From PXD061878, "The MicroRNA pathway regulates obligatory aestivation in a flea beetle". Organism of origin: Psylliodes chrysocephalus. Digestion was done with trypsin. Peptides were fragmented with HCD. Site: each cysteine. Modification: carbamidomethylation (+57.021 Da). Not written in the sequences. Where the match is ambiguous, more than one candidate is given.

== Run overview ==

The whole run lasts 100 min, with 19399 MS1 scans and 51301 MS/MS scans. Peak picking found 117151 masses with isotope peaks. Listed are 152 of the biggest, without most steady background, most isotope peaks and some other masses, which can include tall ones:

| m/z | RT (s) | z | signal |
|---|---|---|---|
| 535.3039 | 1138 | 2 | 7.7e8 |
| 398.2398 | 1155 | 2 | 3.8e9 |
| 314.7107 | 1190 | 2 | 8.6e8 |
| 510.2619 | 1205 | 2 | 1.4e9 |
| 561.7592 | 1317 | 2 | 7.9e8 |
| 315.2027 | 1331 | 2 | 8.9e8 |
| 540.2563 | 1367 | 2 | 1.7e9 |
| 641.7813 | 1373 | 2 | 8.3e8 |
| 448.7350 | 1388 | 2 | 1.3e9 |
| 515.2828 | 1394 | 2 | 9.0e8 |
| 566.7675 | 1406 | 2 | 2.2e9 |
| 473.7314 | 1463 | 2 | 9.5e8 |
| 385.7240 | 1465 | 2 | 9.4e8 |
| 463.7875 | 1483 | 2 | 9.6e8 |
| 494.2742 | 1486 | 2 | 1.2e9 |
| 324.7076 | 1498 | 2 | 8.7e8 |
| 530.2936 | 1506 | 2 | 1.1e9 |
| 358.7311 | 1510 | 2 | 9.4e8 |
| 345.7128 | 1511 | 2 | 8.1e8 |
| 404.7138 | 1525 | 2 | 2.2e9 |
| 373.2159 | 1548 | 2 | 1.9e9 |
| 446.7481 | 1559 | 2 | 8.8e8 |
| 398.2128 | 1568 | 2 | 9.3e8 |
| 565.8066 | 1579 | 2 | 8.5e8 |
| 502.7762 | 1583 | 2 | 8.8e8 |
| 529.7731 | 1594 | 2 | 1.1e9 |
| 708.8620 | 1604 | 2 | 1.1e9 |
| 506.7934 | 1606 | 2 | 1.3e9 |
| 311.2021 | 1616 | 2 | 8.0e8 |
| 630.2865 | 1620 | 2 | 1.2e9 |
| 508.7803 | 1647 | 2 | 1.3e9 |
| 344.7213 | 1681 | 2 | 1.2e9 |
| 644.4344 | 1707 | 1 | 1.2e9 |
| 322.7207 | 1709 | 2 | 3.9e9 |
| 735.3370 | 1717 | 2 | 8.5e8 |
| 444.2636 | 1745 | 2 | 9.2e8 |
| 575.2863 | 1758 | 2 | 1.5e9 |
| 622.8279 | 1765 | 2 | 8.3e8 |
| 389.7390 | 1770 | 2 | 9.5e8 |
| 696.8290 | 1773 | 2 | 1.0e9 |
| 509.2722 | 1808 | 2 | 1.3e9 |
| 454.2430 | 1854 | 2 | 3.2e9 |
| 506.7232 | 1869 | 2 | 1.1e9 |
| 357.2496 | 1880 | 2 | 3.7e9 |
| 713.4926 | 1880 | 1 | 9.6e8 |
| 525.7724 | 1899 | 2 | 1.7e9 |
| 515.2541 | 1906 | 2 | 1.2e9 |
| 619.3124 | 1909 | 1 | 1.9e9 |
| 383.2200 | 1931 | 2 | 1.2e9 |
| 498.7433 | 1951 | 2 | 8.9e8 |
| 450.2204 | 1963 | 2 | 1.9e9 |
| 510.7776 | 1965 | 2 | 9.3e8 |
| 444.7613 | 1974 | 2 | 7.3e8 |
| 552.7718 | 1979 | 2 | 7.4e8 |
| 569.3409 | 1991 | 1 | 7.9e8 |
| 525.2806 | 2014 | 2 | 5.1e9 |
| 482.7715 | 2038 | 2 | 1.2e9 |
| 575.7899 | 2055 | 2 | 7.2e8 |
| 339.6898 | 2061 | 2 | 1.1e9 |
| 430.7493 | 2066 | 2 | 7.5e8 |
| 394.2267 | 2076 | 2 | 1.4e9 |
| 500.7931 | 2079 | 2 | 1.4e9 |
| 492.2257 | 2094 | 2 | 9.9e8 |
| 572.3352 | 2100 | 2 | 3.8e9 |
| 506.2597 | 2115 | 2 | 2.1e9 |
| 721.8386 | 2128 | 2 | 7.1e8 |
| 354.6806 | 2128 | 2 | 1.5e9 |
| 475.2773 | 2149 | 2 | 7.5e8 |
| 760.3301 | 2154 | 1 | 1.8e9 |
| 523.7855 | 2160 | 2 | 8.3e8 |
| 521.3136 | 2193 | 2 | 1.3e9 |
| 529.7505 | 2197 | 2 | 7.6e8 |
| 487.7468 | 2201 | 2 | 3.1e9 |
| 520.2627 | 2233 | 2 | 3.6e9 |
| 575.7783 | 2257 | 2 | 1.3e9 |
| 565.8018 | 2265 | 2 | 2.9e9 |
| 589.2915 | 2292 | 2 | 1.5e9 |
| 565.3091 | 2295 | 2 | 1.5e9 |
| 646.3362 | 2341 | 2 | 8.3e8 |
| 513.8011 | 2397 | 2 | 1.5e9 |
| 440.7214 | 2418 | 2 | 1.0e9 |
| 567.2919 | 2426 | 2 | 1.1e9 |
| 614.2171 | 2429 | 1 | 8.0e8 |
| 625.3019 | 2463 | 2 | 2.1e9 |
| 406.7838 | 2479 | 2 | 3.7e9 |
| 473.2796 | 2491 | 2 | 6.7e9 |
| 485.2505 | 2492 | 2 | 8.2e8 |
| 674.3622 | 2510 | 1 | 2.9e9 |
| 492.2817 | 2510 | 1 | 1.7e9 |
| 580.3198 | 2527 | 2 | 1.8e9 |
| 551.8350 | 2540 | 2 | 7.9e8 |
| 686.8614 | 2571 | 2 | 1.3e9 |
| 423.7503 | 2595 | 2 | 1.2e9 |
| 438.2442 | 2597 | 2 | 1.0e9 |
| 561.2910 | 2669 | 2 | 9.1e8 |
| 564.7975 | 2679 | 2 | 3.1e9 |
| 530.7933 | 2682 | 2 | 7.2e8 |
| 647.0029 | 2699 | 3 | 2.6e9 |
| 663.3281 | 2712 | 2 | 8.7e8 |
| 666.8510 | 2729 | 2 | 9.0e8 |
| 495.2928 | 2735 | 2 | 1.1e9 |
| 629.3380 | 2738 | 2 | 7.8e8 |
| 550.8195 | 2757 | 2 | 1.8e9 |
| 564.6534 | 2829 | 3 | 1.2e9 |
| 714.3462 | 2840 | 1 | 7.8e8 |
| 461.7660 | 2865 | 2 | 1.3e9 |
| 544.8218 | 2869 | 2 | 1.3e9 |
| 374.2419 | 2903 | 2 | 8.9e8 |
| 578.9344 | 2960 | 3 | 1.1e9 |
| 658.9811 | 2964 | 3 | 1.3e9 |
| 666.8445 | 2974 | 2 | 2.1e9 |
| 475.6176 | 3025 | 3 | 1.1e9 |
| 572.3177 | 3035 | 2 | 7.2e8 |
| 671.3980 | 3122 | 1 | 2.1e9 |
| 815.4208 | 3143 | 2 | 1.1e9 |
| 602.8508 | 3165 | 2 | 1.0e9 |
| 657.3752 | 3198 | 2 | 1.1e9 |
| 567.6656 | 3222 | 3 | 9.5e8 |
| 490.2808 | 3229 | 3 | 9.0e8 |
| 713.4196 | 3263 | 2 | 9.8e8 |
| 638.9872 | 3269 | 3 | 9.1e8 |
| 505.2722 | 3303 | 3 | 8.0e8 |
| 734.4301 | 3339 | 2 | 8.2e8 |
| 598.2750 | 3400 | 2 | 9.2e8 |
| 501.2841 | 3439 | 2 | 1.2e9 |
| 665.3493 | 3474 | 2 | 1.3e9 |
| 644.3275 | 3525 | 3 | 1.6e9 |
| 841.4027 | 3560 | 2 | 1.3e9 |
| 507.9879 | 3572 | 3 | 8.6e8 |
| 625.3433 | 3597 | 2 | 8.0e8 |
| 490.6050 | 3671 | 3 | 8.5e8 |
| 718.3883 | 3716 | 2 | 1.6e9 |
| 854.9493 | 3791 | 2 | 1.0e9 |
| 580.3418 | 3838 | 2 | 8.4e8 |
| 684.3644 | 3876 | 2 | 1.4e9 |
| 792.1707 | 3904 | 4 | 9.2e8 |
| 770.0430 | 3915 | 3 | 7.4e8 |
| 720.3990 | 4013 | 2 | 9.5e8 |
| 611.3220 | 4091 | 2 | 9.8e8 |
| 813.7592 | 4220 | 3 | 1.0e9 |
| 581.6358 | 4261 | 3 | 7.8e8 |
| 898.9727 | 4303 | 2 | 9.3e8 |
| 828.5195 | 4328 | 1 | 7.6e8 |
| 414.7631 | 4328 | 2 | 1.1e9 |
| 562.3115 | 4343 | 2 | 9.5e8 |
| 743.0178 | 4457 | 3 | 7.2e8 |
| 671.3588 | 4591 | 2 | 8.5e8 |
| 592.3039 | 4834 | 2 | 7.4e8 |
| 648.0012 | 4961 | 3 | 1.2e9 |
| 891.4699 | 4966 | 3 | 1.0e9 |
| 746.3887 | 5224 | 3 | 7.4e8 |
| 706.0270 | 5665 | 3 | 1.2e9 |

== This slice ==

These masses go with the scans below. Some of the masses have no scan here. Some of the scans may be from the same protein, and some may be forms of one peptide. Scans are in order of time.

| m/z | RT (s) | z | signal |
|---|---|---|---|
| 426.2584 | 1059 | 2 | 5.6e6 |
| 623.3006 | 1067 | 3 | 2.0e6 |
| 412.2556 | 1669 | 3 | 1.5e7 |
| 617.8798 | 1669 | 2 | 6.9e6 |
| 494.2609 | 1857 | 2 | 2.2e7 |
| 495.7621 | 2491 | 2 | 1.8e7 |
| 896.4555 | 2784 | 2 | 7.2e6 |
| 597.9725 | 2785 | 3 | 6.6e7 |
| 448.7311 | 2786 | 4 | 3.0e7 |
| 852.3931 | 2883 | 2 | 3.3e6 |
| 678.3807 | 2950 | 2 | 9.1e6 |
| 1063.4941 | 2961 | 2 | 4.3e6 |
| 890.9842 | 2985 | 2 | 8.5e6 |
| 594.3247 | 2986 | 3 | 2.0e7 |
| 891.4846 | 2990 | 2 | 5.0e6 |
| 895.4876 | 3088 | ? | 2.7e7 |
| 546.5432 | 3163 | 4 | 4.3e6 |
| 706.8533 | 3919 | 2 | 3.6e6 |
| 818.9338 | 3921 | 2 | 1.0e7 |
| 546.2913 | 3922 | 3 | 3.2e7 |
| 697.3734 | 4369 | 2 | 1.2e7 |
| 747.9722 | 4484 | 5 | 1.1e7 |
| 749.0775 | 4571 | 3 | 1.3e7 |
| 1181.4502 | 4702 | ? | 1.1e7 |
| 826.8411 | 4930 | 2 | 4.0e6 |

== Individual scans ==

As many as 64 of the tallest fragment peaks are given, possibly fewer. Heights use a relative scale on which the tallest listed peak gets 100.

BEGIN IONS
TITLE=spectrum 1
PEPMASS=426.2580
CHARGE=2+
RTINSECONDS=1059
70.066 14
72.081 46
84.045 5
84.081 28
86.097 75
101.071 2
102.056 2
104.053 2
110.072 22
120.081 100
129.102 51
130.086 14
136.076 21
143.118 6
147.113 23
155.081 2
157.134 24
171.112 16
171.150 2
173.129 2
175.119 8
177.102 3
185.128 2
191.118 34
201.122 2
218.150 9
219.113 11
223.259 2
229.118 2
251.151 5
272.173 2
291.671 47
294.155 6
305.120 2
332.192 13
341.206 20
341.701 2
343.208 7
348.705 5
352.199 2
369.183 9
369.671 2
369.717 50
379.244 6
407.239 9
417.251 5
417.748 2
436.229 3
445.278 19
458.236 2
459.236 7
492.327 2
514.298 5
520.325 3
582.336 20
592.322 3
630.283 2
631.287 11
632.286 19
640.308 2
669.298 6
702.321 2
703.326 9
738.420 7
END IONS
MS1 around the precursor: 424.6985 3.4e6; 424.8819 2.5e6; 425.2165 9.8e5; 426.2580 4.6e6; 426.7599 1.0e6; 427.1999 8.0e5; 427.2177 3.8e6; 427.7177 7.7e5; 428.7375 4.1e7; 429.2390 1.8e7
Peptide candidates:
* LGVHLNAK (confidence 0.99)
From: Glucose-methanol-choline oxidoreductase N-terminal domain-containing protein (PSYICH_LOCUS8790, A0A9P0GFY0)
Peak labels: {"imm L/I": 86.097, "y1-H2O": 129.102, "y7(2+)": 369.717, "y5(2+)": 291.671, "imm V": 72.081, "imm K-NH3": 84.081, "y1": 147.113, "imm H": 110.072, "y5": 582.336, "y6(2+)": 341.206, "y4": 445.278, "b2": 171.112, "y1-NH3": 130.086, "y3": 332.192, "y2": 218.150, "b4": 407.239, "y7": 738.420, "int GVH": 294.155, "a2": 143.118, "a4": 379.244, "precursor-H2O(2+)": 417.251, "int HL": 251.151, "int HLNA": 436.229, "b5": 520.325, "precursor-NH3(2+)": 417.748, "y2-NH3": 201.122, "a5": 492.327}

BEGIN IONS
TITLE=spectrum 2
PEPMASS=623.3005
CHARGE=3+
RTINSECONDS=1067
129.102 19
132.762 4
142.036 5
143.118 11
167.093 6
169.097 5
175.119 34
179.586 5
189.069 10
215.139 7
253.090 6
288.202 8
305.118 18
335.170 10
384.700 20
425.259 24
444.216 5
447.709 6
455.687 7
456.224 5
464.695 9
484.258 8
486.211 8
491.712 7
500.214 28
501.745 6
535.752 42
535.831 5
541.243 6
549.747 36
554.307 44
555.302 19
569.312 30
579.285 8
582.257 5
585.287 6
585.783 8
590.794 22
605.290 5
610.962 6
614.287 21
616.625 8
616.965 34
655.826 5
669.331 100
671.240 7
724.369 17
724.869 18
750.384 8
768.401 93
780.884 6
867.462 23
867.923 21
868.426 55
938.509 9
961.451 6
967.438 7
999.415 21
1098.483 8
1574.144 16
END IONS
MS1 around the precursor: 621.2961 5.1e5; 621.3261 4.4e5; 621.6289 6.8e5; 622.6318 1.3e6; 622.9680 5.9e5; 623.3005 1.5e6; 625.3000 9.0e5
Peptide candidates:
* MGTEHDKEAVVDEHLR picked at isotope +2 (confidence 0.99)
From: Glucose-methanol-choline oxidoreductase N-terminal domain-containing protein (PSYICH_LOCUS8790, A0A9P0GFY0)
Peak labels: {"y5": 669.331, "y6": 768.401, "y15(2+) M+1": 868.426, "y4": 554.307, "b10(2+)": 549.747, "y1": 175.119, "precursor-NH3(3+)": 616.965, "b9(2+)": 500.214, "y3": 425.259, "y7": 867.462, "y15(2+)": 867.923, "b9": 999.415, "y6(2+)": 384.700, "y12(2+) M+1": 724.869, "y12(2+)": 724.369, "b2": 189.069, "y5(2+)": 335.170, "b8(2+)": 464.695, "y8": 938.509, "b10": 1098.483, "y6-H2O": 750.384, "y2": 288.202, "precursor-H2O(3+)": 616.625, "b6": 671.240, "b8-H2O(2+)": 455.687, "b10-NH3(2+)": 541.243, "int HD": 253.090, "y11(2+)": 655.826}

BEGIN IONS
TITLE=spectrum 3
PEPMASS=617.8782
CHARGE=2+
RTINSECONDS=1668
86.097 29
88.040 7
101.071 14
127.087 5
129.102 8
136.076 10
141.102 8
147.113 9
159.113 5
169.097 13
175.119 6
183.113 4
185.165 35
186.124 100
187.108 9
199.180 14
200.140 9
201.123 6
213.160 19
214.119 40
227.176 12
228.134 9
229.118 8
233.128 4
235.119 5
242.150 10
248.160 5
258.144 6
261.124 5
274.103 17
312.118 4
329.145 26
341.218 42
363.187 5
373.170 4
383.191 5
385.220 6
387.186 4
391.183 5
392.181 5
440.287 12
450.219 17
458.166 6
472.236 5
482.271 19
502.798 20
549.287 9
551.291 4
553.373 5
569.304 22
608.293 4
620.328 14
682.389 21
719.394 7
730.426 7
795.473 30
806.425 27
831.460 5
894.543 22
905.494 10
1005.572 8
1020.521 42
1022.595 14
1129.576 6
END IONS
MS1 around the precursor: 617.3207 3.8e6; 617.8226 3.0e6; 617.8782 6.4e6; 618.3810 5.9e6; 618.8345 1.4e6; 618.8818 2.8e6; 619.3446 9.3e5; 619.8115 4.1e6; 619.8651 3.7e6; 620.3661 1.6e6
Peptide candidates:
* VIQVLISPHTK (confidence 0.99)
From: Glucose-methanol-choline oxidoreductase N-terminal domain-containing protein (PSYICH_LOCUS8790, A0A9P0GFY0)
Peak labels: {"b3": 341.218, "a2": 185.165, "y7": 795.473, "imm L/I": 86.097, "y8": 894.543, "y5": 569.304, "y6": 682.389, "y9-H2O(2+)": 502.798, "b2": 213.160, "y4": 482.271, "imm Q": 101.071, "y9": 1022.595, "b4": 440.287, "y1": 147.113, "y9-NH3": 1005.572, "y1-H2O": 129.102, "y3": 385.220, "b5": 553.373, "y2": 248.160, "y5-H2O": 551.291}
Probable second peptide in the scan: NVDVSVAVSTDK/2 at m/z 617.32, with b2 214.119, b3 329.145, y3 363.187, y4 450.219, y5 549.287, y6 620.328, y7 719.394, y8 806.425, y9 905.494, y10 1020.521

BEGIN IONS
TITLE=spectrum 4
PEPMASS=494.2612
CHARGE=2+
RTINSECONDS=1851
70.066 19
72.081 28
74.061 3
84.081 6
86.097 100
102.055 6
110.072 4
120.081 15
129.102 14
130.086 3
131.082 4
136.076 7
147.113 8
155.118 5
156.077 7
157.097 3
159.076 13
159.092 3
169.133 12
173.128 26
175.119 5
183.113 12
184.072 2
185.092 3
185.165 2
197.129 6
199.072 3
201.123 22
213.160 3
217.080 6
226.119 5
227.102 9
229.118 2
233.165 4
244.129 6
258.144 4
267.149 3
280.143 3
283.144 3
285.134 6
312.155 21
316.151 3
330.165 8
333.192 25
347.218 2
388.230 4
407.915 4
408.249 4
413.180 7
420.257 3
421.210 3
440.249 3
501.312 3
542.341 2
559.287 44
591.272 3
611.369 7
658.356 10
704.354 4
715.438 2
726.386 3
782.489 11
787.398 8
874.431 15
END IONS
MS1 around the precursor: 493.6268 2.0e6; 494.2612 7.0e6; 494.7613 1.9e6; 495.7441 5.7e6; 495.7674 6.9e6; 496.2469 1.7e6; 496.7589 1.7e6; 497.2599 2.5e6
Peptide candidates:
* LSEVPEWK (confidence 0.99)
From: Glucose-methanol-choline oxidoreductase N-terminal domain-containing protein (PSYICH_LOCUS8790, A0A9P0GFY0)
Peak labels: {"imm L/I": 86.097, "y4": 559.287, "imm V": 72.081, "a2": 173.128, "y2": 333.192, "b2": 201.123, "b3-H2O": 312.155, "imm P": 70.066, "y7": 874.431, "y1-H2O": 129.102, "b2-H2O": 183.113, "int VP-CO": 169.133, "y5": 658.356, "int PE": 227.102, "b3": 330.165, "y1": 147.113, "y6": 787.398, "int PEW": 413.180, "imm E": 102.055, "imm K-NH3": 84.081, "int SE": 217.080, "int VP": 197.129, "int SEV": 316.151, "imm W": 159.092, "y1-NH3": 130.086, "int SE-H2O": 199.072, "int EV": 229.118}
Probable second peptide in the scan: TGVPVDKPALIVNR/3 at m/z 493.63, with b2 159.076, y1 175.119, b3 258.144, y3 388.230, y4 501.312, y7 782.489

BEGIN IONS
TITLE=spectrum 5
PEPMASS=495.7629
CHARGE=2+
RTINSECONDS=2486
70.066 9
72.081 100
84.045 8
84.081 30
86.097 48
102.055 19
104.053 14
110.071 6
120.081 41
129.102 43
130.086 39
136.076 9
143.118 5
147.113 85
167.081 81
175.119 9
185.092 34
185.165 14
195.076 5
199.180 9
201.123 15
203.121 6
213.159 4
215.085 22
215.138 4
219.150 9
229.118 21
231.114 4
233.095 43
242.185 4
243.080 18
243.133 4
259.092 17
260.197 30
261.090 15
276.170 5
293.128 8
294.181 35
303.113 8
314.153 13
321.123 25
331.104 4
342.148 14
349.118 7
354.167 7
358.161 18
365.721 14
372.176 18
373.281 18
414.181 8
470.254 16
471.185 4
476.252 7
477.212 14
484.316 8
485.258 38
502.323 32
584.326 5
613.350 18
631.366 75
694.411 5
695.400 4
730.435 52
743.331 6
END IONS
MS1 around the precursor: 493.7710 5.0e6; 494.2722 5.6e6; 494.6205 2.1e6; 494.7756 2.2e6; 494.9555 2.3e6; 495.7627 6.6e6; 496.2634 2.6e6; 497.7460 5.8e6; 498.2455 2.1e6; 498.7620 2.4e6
Peptide candidates:
* EMVEELLK (confidence 0.99)
From: Glucose-methanol-choline oxidoreductase N-terminal domain-containing protein (PSYICH_LOCUS8790, A0A9P0GFY0)
Peak labels: {"imm V": 72.081, "y1": 147.113, "y5": 631.366, "y6": 730.435, "imm L/I": 86.097, "a2": 233.095, "y1-H2O": 129.102, "y1-NH3": 130.086, "int EELL": 485.258, "y4": 502.323, "y2": 260.197, "imm K-NH3": 84.081, "int VE": 229.118, "a1": 102.055, "y3": 373.281, "int VEE": 358.161, "y5-H2O": 613.350, "int EEL": 372.176, "b2-H2O": 243.080, "int EE": 259.092, "b2": 261.090, "int VE-CO": 201.123, "b3-H2O": 342.148, "imm M": 104.053, "y6(2+)": 365.721, "imm E-H2O": 84.045, "y4-H2O": 484.316, "int EEL-H2O": 354.167, "int EL-CO": 215.138, "y2-H2O": 242.185, "int EL": 243.133}

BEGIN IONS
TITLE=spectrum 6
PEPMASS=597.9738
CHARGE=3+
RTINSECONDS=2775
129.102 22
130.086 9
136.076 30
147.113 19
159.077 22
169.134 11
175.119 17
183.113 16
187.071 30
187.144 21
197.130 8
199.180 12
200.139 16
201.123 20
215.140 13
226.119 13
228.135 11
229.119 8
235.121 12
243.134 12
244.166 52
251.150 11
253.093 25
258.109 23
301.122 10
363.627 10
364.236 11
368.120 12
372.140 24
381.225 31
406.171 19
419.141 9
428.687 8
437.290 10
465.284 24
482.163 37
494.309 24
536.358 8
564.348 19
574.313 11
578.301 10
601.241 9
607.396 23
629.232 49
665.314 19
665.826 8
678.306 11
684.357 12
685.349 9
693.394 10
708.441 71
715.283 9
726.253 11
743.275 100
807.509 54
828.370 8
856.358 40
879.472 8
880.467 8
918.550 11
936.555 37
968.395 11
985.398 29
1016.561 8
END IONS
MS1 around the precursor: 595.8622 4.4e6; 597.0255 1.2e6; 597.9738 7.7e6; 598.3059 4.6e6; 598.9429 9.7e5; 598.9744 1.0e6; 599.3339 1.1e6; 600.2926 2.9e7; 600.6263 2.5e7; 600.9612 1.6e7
Peptide candidates:
* DHDNFNIEVTLLHPK (confidence 0.99)
From: Glucose-methanol-choline oxidoreductase N-terminal domain-containing protein (PSYICH_LOCUS8790, A0A9P0GFY0)
Peak labels: {"b6": 743.275, "y6": 708.441, "y7": 807.509, "y2": 244.166, "b5": 629.232, "b7": 856.358, "y8": 936.555, "b4": 482.163, "y3": 381.225, "b8": 985.398, "b2": 253.093, "int TLLH": 465.284, "y4": 494.309, "b6(2+)": 372.140, "y5": 607.396, "y1-H2O": 129.102, "int TL-CO": 187.144, "int VT": 201.123, "y1": 147.113, "int VT-H2O": 183.113, "int NI-CO": 200.139, "int TL": 215.140, "int HP": 235.121, "b3": 368.120, "int IE": 243.134, "b6-NH3": 726.253, "int LLH": 364.236, "int LH": 251.150, "y8-H2O": 918.550, "int NI": 228.135, "b6-NH3(2+)": 363.627, "y1-NH3": 130.086, "a5": 601.241, "a6": 715.283, "int TL-H2O": 197.130, "b7(2+)": 428.687, "int EV": 229.119, "a7": 828.370}

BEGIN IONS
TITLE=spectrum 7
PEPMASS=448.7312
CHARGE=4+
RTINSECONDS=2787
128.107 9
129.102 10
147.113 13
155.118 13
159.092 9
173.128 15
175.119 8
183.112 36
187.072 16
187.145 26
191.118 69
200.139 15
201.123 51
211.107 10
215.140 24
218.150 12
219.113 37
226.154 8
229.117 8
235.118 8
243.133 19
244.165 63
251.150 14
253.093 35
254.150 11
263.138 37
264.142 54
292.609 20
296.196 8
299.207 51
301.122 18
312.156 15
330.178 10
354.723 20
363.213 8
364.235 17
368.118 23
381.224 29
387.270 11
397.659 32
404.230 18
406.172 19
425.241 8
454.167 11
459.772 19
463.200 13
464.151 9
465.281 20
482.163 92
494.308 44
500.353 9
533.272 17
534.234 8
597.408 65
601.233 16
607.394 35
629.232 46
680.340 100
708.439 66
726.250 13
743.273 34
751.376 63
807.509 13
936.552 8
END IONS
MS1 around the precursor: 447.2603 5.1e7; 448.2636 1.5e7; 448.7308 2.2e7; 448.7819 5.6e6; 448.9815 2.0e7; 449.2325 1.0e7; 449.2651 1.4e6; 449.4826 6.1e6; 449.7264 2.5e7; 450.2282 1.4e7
The same neutral mass as scan 6, in a different charge state and at about the same time. Shared peaks include scan 6's y1, y2, y3, y4, y5, y6, y7 and y8.
Peptide candidates:
* DHDNFNIEVTLLHPK (confidence 0.99)
From: Glucose-methanol-choline oxidoreductase N-terminal domain-containing protein (PSYICH_LOCUS8790, A0A9P0GFY0)
Peak labels: {"b4": 482.163, "y3(2+)": 191.118, "y6": 708.439, "y2": 244.165, "b5": 629.232, "y4": 494.308, "y5": 607.394, "b2": 253.093, "b6": 743.273, "y3": 381.224, "b3": 368.118, "int TLLH": 465.281, "y6(2+)": 354.723, "y8-H2O(2+)": 459.772, "int LLH": 364.235, "a5": 601.233, "y1": 147.113, "y7": 807.509, "b6-NH3": 726.250, "a4": 454.167, "y1-H2O": 129.102, "b4-H2O": 464.151, "y3-H2O": 363.213, "y8": 936.552, "y2-H2O": 226.154}
Probable second peptide in the scan: FAFEWAK/2 at m/z 449.73, with y2 218.150, b2 219.113, y3 404.230, y4 533.272, y5 680.340, y6 751.376

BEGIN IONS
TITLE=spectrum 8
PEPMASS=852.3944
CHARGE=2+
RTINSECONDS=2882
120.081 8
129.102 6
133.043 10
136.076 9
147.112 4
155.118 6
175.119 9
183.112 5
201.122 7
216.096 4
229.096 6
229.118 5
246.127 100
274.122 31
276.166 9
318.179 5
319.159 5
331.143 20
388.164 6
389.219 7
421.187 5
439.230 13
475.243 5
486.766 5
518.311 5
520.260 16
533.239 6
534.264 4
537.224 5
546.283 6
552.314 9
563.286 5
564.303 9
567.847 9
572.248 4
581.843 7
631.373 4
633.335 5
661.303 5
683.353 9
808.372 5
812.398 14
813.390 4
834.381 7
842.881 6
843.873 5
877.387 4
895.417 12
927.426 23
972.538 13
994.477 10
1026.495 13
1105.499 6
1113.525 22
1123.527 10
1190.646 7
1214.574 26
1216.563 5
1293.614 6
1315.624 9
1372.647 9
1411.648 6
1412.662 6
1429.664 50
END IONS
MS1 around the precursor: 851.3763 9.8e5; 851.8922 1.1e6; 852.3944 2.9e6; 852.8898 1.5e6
Peptide candidates:
* CLGGTTSVDEMLYTR picked at isotope +1 (confidence 0.99)
From: Glucose-methanol-choline oxidoreductase N-terminal domain-containing protein (PSYICH_LOCUS8790, A0A9P0GFY0)
Peak labels: {"a2": 246.127, "y13": 1429.664, "b2": 274.122, "y10": 1214.574, "y7": 927.426, "y9": 1113.525, "b3": 331.143, "y6": 812.398, "y8": 1026.495, "y3": 439.230, "a1": 133.043, "y12": 1372.647, "y11": 1315.624, "y1": 175.119, "imm Y": 136.076, "y2": 276.166, "y4": 552.314, "y5": 683.353, "y13-H2O M+1": 1412.662, "y13-H2O": 1411.648, "precursor-H2O(2+)": 842.881, "b4": 388.164, "int GGT": 216.096, "b6-H2O": 572.248}

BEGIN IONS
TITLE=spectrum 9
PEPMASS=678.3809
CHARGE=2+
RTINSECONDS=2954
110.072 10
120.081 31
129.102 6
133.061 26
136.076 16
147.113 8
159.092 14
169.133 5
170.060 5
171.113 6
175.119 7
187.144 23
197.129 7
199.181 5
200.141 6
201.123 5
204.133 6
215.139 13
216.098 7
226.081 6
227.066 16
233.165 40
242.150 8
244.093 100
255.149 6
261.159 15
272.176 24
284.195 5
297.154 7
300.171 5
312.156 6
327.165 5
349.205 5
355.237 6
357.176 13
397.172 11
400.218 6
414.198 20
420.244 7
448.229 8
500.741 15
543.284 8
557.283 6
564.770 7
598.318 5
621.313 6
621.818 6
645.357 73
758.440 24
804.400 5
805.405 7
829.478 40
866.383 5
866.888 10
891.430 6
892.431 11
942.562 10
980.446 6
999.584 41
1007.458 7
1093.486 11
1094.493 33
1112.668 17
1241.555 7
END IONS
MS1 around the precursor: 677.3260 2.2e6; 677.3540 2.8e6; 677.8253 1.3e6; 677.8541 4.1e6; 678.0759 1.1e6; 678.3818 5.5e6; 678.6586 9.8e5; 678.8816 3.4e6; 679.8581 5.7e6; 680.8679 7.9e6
Peptide candidates:
* DQLGLALPQATTK (confidence 0.99)
From: Glucose-methanol-choline oxidoreductase N-terminal domain-containing protein (PSYICH_LOCUS8790, A0A9P0GFY0)
Peak labels: {"b2": 244.093, "y6": 645.357, "y10": 999.584, "y8": 829.478, "y7": 758.440, "b4": 414.198, "y11": 1112.668, "b2-NH3": 227.066, "b3": 357.176, "b4-NH3": 397.172, "y9": 942.562, "int QL": 242.150, "y1": 147.113, "y4": 420.244, "a2": 216.098, "int PQA": 297.154, "b2-H2O": 226.081, "y1-H2O": 129.102, "int LG": 171.113, "int LGLA": 355.237, "int LGL": 284.195, "y3": 349.205, "b6": 598.318}
Probable second peptide in the scan: IFSDSGALDSWR/2 at m/z 677.32, with y1 175.119, b2 261.159, y3 448.229, y7 804.400, y8 891.430, y10 1093.486

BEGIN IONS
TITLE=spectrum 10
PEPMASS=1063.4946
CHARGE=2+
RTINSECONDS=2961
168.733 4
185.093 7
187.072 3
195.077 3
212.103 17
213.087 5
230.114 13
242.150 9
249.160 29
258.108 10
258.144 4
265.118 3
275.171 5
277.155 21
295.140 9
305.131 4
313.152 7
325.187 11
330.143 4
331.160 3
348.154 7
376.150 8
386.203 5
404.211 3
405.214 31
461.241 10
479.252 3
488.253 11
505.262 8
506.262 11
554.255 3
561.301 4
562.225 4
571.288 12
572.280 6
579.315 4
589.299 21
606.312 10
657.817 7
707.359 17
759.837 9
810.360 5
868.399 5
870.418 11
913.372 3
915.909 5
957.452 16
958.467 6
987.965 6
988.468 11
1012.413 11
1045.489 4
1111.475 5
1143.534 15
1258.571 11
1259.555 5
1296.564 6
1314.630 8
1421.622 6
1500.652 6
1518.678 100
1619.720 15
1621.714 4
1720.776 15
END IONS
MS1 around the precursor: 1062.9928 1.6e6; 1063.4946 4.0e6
Peptide candidates:
* YLQTTPYDWSYTTTEQK picked at isotope +1 (confidence 0.99)
From: Glucose-methanol-choline oxidoreductase N-terminal domain-containing protein (PSYICH_LOCUS8790, A0A9P0GFY0)
Peak labels: {"y12": 1518.678, "b3": 405.214, "a2": 249.160, "b5-H2O": 589.299, "b2": 277.155, "y6": 707.359, "int QT-H2O": 212.103, "y8": 957.452, "y9": 1143.534, "y14": 1720.776, "y13": 1619.720, "int QT": 230.114, "y7": 870.418, "y10": 1258.571, "b4": 506.262, "b4-H2O": 488.253, "y5": 606.312, "int EQ": 258.108, "int LQ": 242.150, "y12(2+)": 759.837, "int PYD": 376.150, "y4": 505.262, "int QTT-H2O": 313.152, "y12-H2O": 1500.652, "y11": 1421.622, "y2": 275.171, "y3-H2O": 386.203, "y15-H2O(2+)": 915.909, "y13(2+)": 810.360, "y2-NH3": 258.144, "y3": 404.211, "int QTT": 331.160, "int YT": 265.118}

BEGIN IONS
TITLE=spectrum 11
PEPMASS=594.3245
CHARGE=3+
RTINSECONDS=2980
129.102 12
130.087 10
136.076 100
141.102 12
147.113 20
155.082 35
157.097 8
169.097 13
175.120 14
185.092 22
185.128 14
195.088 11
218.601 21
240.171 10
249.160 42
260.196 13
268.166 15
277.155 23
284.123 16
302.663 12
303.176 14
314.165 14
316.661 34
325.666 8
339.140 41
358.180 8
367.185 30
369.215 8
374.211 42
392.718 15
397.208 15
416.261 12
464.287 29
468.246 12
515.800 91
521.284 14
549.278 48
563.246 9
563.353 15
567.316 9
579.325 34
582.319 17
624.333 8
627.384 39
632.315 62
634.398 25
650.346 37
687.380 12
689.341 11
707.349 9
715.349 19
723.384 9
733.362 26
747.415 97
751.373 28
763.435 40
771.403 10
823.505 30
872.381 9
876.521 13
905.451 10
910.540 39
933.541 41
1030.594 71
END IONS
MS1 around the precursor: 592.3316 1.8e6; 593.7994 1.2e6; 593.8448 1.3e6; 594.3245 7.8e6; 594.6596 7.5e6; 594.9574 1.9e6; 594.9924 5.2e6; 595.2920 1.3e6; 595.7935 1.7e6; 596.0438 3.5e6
Peptide candidates:
* HGSGPLTTPGIEAVGFIK (confidence 0.99)
From: Glucose-methanol-choline oxidoreductase N-terminal domain-containing protein (PSYICH_LOCUS8790, A0A9P0GFY0)
Peak labels: {"y10(2+)": 515.800, "y10": 1030.594, "b7-H2O": 632.315, "b6": 549.278, "b4": 339.140, "y9": 933.541, "y7": 763.435, "int GP": 155.082, "b7-H2O(2+)": 316.661, "b8-H2O(2+)": 367.185, "y4": 464.287, "b8": 751.373, "b8-H2O": 733.362, "y6": 634.398, "b5(2+)": 218.601, "y1": 147.113, "y5": 563.353, "int PGIE": 397.208, "int GPL": 268.166, "a6": 521.284, "y8": 876.521, "y2": 260.196, "y1-H2O": 129.102, "int PGIEA": 468.246, "b2": 195.088, "b10": 905.451, "y1-NH3": 130.087, "int PLTTPG": 567.316, "int VG": 157.097, "int GPLT": 369.215, "b7(2+)": 325.666}

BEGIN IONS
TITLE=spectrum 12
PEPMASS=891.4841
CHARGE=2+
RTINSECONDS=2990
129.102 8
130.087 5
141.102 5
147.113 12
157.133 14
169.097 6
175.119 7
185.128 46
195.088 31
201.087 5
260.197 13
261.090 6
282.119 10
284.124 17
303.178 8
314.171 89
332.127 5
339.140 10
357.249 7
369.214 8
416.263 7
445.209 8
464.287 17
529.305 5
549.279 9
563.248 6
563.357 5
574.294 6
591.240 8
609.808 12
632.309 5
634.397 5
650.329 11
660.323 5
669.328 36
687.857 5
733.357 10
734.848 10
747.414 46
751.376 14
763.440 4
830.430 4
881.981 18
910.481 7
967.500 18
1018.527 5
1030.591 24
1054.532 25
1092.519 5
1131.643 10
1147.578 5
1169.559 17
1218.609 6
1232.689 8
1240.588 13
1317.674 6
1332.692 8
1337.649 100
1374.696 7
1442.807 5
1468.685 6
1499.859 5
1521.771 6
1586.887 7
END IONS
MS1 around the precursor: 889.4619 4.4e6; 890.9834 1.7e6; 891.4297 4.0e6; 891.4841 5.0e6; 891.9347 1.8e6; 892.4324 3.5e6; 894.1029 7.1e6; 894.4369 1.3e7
Peptide candidates:
* HGSGPLTTPGIEAVGFIK picked at isotope +1 (confidence 0.99)
From: Glucose-methanol-choline oxidoreductase N-terminal domain-containing protein (PSYICH_LOCUS8790, A0A9P0GFY0)
Peak labels: {"int IEA": 314.171, "b2": 195.088, "y10": 1030.591, "precursor-H2O(2+)": 881.981, "y4": 464.287, "b8": 751.376, "y2": 260.197, "y1": 147.113, "b13(2+)": 609.808, "b7": 650.329, "b3": 282.119, "b8-H2O": 733.357, "y11": 1131.643, "b4": 339.140, "b6": 549.279, "y1-H2O": 129.102, "int GPLT": 369.214, "y12": 1232.689, "y16": 1586.887, "b15": 1374.696, "b16": 1521.771, "b13": 1218.609, "b12(2+)": 574.294, "b14": 1317.674, "b15(2+)": 687.857, "y5": 563.357, "y14": 1442.807, "y15": 1499.859, "y1-NH3": 130.087, "y6": 634.397, "b11": 1018.527, "b12": 1147.578, "b7-H2O": 632.309, "b9-H2O": 830.430, "y7": 763.440}

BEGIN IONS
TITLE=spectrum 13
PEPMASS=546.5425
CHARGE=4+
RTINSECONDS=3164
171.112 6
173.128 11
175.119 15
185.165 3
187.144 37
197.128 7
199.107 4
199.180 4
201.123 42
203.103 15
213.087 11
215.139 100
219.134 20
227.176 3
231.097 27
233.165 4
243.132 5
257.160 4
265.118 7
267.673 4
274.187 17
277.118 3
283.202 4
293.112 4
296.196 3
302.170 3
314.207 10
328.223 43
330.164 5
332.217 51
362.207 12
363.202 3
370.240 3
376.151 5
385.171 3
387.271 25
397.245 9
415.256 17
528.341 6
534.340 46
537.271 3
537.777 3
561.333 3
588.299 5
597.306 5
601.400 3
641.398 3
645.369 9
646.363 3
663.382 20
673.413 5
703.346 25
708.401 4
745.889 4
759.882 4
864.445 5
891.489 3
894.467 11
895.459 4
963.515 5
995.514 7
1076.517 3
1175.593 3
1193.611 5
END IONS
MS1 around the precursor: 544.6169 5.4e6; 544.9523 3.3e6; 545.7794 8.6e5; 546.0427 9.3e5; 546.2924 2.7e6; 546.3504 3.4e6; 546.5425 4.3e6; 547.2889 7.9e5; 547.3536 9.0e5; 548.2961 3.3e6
Peptide candidates:
* TEVSKDKLEYPDIEFLVR picked at isotope +2 (confidence 0.99)
From: Glucose-methanol-choline oxidoreductase N-terminal domain-containing protein (PSYICH_LOCUS8790, A0A9P0GFY0)
Peak labels: {"y4": 534.340, "b2": 231.097, "y3": 387.271, "b12(2+)": 703.346, "y5": 663.382, "y2": 274.187, "a2": 203.103, "y1": 175.119, "b2-H2O": 213.087, "y5-H2O": 645.369, "b17-NH3(2+)": 995.514, "b10(2+)": 597.306, "int YPD": 376.151, "b10": 1193.611, "b10-H2O(2+)": 588.299, "b3": 330.164, "b13(2+)": 759.882, "y4(2+)": 267.673, "y2-NH3": 257.160, "a3": 302.170, "b10-H2O": 1175.593, "y3-NH3": 370.240, "y7": 891.489, "y5-NH3": 646.363}

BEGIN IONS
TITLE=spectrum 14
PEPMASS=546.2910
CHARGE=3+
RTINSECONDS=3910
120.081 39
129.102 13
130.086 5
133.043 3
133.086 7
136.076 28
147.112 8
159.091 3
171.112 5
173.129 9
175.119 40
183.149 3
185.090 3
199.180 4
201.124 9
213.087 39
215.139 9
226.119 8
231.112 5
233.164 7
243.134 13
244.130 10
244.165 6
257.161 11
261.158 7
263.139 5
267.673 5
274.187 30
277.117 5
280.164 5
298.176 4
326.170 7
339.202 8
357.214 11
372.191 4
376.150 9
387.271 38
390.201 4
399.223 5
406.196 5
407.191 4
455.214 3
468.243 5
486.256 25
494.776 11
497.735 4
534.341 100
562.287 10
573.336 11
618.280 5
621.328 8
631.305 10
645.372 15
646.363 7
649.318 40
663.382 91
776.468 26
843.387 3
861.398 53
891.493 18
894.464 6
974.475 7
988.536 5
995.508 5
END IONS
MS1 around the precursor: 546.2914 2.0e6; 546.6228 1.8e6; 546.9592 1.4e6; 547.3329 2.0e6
Peptide candidates:
* DKLEYPDIEFLVR (confidence 0.99)
From: Glucose-methanol-choline oxidoreductase N-terminal domain-containing protein (PSYICH_LOCUS8790, A0A9P0GFY0)
Peak labels: {"y4": 534.341, "y5": 663.382, "b7": 861.398, "b5": 649.318, "y1": 175.119, "int PD": 213.087, "imm F": 120.081, "y3": 387.271, "y2": 274.187, "imm Y": 136.076, "y6": 776.468, "b4": 486.256, "y7": 891.493, "y5-H2O": 645.372, "int LE": 243.134, "y2-NH3": 257.161, "b3": 357.214, "y8(2+)": 494.776, "b2": 244.130, "b5-H2O": 631.305, "int YPD": 376.150, "int LE-CO": 215.139, "b2-H2O": 226.119, "b3-H2O": 339.202, "a5": 621.328, "int FL-CO": 233.164, "int PDI": 326.170, "int FL": 261.158, "b8": 974.475, "int LEY": 406.196, "b4-H2O": 468.243, "y4(2+)": 267.673, "y8": 988.536, "int EF": 277.117, "int IEF": 390.201, "int IEF-H2O": 372.191, "int PD-CO": 185.090, "int PDIE": 455.214, "b7-H2O": 843.387}

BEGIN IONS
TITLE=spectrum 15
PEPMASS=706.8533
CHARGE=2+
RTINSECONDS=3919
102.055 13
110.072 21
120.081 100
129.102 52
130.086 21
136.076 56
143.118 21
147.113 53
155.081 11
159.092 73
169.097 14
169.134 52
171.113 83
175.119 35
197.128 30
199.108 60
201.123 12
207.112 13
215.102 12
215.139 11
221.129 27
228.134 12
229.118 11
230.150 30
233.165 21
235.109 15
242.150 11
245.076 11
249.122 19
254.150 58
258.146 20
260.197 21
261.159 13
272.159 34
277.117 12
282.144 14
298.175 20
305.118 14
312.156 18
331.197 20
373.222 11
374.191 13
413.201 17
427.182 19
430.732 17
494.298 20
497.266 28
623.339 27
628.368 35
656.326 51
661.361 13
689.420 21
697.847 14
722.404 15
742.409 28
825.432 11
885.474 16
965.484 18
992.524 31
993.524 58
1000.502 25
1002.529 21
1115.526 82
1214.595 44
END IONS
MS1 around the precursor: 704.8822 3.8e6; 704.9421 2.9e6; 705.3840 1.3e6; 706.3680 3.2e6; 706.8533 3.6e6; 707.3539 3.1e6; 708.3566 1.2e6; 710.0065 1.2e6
Peptide candidates:
* TPVDDYVESFIK (confidence 0.99)
From: Glucose-methanol-choline oxidoreductase N-terminal domain-containing protein (PSYICH_LOCUS8790, A0A9P0GFY0)
Peak labels: {"imm F": 120.081, "a2": 171.113, "y9": 1115.526, "b2": 199.108, "imm Y": 136.076, "y1": 147.113, "y1-H2O": 129.102, "int PV-CO": 169.134, "y11(2+)": 656.326, "y10": 1214.595, "int PV": 197.128, "y5": 623.339, "y8": 1000.502, "y2": 260.197, "y1-NH3": 130.086, "int FI-CO": 233.165, "y4": 494.298, "b3": 298.175, "int PVDD": 427.182, "int PVD": 312.156, "b4": 413.201, "y7": 885.474, "y6": 722.404, "int SF": 235.109, "precursor-H2O(2+)": 697.847, "int SF-CO": 207.112, "int FI": 261.159, "imm E": 102.055, "int VE-CO": 201.123, "int VD": 215.102, "int VE": 229.118}

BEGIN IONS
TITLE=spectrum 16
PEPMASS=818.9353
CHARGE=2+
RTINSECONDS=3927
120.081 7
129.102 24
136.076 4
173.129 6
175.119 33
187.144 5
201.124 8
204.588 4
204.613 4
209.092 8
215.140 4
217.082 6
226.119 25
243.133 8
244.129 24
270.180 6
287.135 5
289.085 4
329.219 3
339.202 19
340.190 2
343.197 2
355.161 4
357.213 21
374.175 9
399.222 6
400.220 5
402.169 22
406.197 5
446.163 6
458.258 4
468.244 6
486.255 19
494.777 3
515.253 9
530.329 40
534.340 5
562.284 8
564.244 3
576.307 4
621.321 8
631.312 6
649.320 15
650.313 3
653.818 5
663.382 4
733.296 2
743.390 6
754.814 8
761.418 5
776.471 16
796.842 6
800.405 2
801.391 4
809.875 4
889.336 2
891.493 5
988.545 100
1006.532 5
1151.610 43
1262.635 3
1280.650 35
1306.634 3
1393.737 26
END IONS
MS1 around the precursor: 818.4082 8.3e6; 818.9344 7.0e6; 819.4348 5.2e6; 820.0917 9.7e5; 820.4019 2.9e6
Same neutral mass as scan 14, at another charge and at about the same time. Recurring here: scan 14's b5, y1, y4, y5, y6, y7, y8 and y8(2+).
Peptide candidates:
* DKLEYPDIEFLVR (confidence 0.99)
From: Glucose-methanol-choline oxidoreductase N-terminal domain-containing protein (PSYICH_LOCUS8790, A0A9P0GFY0)
Peak labels: {"y8": 988.545, "y9": 1151.610, "y10": 1280.650, "y1": 175.119, "y11": 1393.737, "b2-H2O": 226.119, "b2": 244.129, "b3": 357.213, "b4": 486.255, "b3-H2O": 339.202, "y6": 776.471, "b5": 649.320, "a5": 621.321, "int LE": 243.133, "imm F": 120.081, "b4-H2O": 468.244, "b5-H2O": 631.312, "y7": 891.493, "int LEY": 406.197, "y12(2+)": 761.418, "y4": 534.340, "a4": 458.258, "imm Y": 136.076, "y9(2+)": 576.307, "int LE-CO": 215.140, "y5": 663.382, "a3": 329.219, "y10-H2O": 1262.635, "y8(2+)": 494.777, "b3-NH3": 340.190}

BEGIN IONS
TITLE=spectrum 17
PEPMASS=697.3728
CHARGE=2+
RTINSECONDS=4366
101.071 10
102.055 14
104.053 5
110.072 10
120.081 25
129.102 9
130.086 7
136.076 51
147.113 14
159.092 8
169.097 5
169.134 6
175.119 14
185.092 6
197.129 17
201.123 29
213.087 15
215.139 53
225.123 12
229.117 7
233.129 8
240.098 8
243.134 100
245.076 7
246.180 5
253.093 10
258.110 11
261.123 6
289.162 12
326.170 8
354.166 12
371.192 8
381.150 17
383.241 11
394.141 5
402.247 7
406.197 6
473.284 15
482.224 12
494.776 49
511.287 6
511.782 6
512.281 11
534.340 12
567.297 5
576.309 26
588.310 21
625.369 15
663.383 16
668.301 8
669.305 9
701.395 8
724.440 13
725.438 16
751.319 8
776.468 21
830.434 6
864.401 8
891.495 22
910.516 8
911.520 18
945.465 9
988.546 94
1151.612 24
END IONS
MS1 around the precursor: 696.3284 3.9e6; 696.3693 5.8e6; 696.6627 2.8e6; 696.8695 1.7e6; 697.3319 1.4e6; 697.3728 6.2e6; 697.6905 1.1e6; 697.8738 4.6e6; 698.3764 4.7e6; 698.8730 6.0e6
Relative to scan 14, the neutral mass is about 243.12 Da lighter. Shared peaks include that scan's y1, y4, y5, y6, y7, y8 and y8(2+). Moved by the same mass: scan 14's b4 to 243.134 (b2 here), b5 to 406.197 (b3 here).
Peptide candidates:
* LEYPDIEFLVR (confidence 0.99)
From: Glucose-methanol-choline oxidoreductase N-terminal domain-containing protein (PSYICH_LOCUS8790, A0A9P0GFY0)
Peak labels: {"b2": 243.134, "y8": 988.546, "a2": 215.139, "imm Y": 136.076, "y8(2+)": 494.776, "int DI-CO": 201.123, "y9(2+)": 576.309, "imm F": 120.081, "y9": 1151.612, "y7": 891.495, "y6": 776.468, "y5": 663.383, "int PD": 213.087, "imm E": 102.055, "y1": 175.119, "b2-H2O": 225.123, "y4": 534.340, "int PDI": 326.170, "int YP-CO": 233.129, "int DI": 229.117, "int YP": 261.123, "int PD-CO": 185.092, "b3": 406.197}
Probable second peptide in the scan: DHQPCIIFMDEIDAIGGR/3 at m/z 696.33, with b2 253.093, y3 289.162, b3 381.150, y4 402.247, y5 473.284, y6 588.310, y7 701.395, b6 751.319, y8 830.434, b7 864.401, y9 945.465

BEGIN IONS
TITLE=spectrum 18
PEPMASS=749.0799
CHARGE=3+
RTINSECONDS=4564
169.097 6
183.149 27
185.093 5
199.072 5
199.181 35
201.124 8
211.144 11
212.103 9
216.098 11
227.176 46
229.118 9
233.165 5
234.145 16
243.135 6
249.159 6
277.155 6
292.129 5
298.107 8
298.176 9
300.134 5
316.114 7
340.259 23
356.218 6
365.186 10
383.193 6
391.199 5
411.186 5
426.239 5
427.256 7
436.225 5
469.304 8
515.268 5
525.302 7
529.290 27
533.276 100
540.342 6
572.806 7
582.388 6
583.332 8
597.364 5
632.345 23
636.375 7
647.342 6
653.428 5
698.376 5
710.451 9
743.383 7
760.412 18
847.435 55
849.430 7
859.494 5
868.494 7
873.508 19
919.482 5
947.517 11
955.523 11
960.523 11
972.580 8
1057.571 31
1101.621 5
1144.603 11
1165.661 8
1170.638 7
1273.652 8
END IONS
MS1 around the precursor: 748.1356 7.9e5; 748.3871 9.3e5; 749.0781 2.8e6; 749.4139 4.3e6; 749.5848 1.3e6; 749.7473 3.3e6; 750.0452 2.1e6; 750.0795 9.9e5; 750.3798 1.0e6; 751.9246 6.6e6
Peptide candidates:
* ILLLEAGYVESPISQVPAMSK (confidence 0.99)
From: Glucose-methanol-choline oxidoreductase N-terminal domain-containing protein (PSYICH_LOCUS8790, A0A9P0GFY0)
Peak labels: {"y5": 533.276, "y8": 847.435, "b2": 227.176, "a2": 199.181, "y10": 1057.571, "int PI-CO": 183.149, "y10(2+)": 529.290, "b3": 340.259, "y6": 632.345, "b8": 873.508, "y7": 760.412, "y2": 234.145, "int SQ": 216.098, "int PI": 211.144, "y11": 1144.603, "y9": 960.523, "y3": 365.186, "b7": 710.451, "int VE": 229.118, "int SPI": 298.176, "y12": 1273.652, "int LLLE": 469.304, "b9": 972.580, "int IS": 201.124, "y7-NH3": 743.383, "int LLEA": 427.256, "int PISQV": 525.302, "y11(2+)": 572.806, "b11-H2O": 1170.638, "int LLE": 356.218, "b5": 582.388, "int LE": 243.135, "int PA": 169.097, "int PISQ": 426.239, "y4": 436.225, "y5-H2O": 515.268, "int SP": 185.093, "b6": 653.428, "b10": 1101.621, "int AGYV": 391.199, "int AGY": 292.129}

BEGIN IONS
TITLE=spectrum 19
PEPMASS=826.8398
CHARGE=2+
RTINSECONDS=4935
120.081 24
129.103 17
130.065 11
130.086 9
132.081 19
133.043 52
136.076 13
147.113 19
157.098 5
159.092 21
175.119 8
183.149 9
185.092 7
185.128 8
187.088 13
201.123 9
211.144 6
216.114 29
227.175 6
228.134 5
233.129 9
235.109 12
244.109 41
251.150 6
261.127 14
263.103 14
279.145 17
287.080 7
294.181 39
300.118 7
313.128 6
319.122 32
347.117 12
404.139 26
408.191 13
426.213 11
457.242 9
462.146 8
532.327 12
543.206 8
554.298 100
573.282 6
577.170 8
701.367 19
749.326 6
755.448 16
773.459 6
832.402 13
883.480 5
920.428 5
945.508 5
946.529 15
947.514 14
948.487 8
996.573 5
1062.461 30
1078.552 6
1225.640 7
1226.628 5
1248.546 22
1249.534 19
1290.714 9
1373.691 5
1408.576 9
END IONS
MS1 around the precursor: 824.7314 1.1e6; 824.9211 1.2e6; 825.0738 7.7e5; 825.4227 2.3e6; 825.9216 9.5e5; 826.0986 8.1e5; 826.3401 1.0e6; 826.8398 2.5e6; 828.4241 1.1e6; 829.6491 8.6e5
Peptide candidates:
* GWCWDDMFPYFK picked at isotope +1 (confidence 0.99)
From: Glucose-methanol-choline oxidoreductase N-terminal domain-containing protein (PSYICH_LOCUS8790, A0A9P0GFY0)
Peak labels: {"y4": 554.298, "imm C(cam)": 133.043, "b2": 244.109, "y2": 294.181, "int WC-CO": 319.122, "y8": 1062.461, "a2": 216.114, "b3": 404.139, "imm F": 120.081, "y9": 1248.546, "imm W": 159.092, "y5": 701.367, "y1": 147.113, "y1-H2O": 129.103, "imm Y": 136.076, "y6-NH3(2+)": 408.191, "y6": 832.402, "int WC": 347.117, "y10": 1408.576, "y3": 457.242, "y1-NH3": 130.086, "int CWDD": 577.170, "int CWD": 462.146}

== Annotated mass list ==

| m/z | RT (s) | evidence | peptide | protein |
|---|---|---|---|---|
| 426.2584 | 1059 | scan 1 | LGVHLNAK | Glucose-methanol-choline oxidoreductase N-terminal domain-containing protein (A0A9P0GFY0) |
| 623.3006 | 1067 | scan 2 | MGTEHDKEAVVDEHLR picked at isotope +2 | Glucose-methanol-choline oxidoreductase N-terminal domain-containing protein (A0A9P0GFY0) |
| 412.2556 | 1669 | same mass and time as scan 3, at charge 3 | VIQVLISPHTK | Glucose-methanol-choline oxidoreductase N-terminal domain-containing protein (A0A9P0GFY0) |
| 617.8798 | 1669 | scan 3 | VIQVLISPHTK | Glucose-methanol-choline oxidoreductase N-terminal domain-containing protein (A0A9P0GFY0) |
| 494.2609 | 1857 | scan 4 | LSEVPEWK | Glucose-methanol-choline oxidoreductase N-terminal domain-containing protein (A0A9P0GFY0) |
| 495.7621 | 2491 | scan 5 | EMVEELLK | Glucose-methanol-choline oxidoreductase N-terminal domain-containing protein (A0A9P0GFY0) |
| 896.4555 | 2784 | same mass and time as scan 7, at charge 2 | DHDNFNIEVTLLHPK | Glucose-methanol-choline oxidoreductase N-terminal domain-containing protein (A0A9P0GFY0) |
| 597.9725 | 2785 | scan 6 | DHDNFNIEVTLLHPK | Glucose-methanol-choline oxidoreductase N-terminal domain-containing protein (A0A9P0GFY0) |
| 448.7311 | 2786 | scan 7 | DHDNFNIEVTLLHPK | Glucose-methanol-choline oxidoreductase N-terminal domain-containing protein (A0A9P0GFY0) |
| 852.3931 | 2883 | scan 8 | CLGGTTSVDEMLYTR picked at isotope +1 | Glucose-methanol-choline oxidoreductase N-terminal domain-containing protein (A0A9P0GFY0) |
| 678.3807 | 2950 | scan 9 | DQLGLALPQATTK | Glucose-methanol-choline oxidoreductase N-terminal domain-containing protein (A0A9P0GFY0) |
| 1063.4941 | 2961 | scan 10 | YLQTTPYDWSYTTTEQK picked at isotope +1 | Glucose-methanol-choline oxidoreductase N-terminal domain-containing protein (A0A9P0GFY0) |
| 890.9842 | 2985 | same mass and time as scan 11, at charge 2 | HGSGPLTTPGIEAVGFIK | Glucose-methanol-choline oxidoreductase N-terminal domain-containing protein (A0A9P0GFY0) |
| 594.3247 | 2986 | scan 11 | HGSGPLTTPGIEAVGFIK | Glucose-methanol-choline oxidoreductase N-terminal domain-containing protein (A0A9P0GFY0) |
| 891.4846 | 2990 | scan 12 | HGSGPLTTPGIEAVGFIK picked at isotope +1 | Glucose-methanol-choline oxidoreductase N-terminal domain-containing protein (A0A9P0GFY0) |
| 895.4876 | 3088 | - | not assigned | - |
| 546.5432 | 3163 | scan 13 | TEVSKDKLEYPDIEFLVR picked at isotope +2 | Glucose-methanol-choline oxidoreductase N-terminal domain-containing protein (A0A9P0GFY0) |
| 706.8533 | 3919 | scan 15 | TPVDDYVESFIK | Glucose-methanol-choline oxidoreductase N-terminal domain-containing protein (A0A9P0GFY0) |
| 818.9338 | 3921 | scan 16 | DKLEYPDIEFLVR | Glucose-methanol-choline oxidoreductase N-terminal domain-containing protein (A0A9P0GFY0) |
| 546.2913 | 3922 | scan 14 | DKLEYPDIEFLVR | Glucose-methanol-choline oxidoreductase N-terminal domain-containing protein (A0A9P0GFY0) |
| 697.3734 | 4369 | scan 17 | LEYPDIEFLVR | Glucose-methanol-choline oxidoreductase N-terminal domain-containing protein (A0A9P0GFY0) |
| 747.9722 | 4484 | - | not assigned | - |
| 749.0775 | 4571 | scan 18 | ILLLEAGYVESPISQVPAMSK | Glucose-methanol-choline oxidoreductase N-terminal domain-containing protein (A0A9P0GFY0) |
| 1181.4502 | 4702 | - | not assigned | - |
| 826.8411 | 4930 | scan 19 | GWCWDDMFPYFK picked at isotope +1 | Glucose-methanol-choline oxidoreductase N-terminal domain-containing protein (A0A9P0GFY0) |

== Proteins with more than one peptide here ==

- Scans 1, 2, 3, 4, 5, 6, 7, 8, 9, 10, 11, 12, 13, 14, 15, 16, 17, 18 and 19: 16 peptides of Glucose-methanol-choline oxidoreductase N-terminal domain-containing protein (PSYICH_LOCUS8790, A0A9P0GFY0). These scans cover residues 19-30, 80-125, 143-157, 173-184, 238-250, 279-289, 376-419, 447-461, 514-521 and 554-569 of its 612 residues.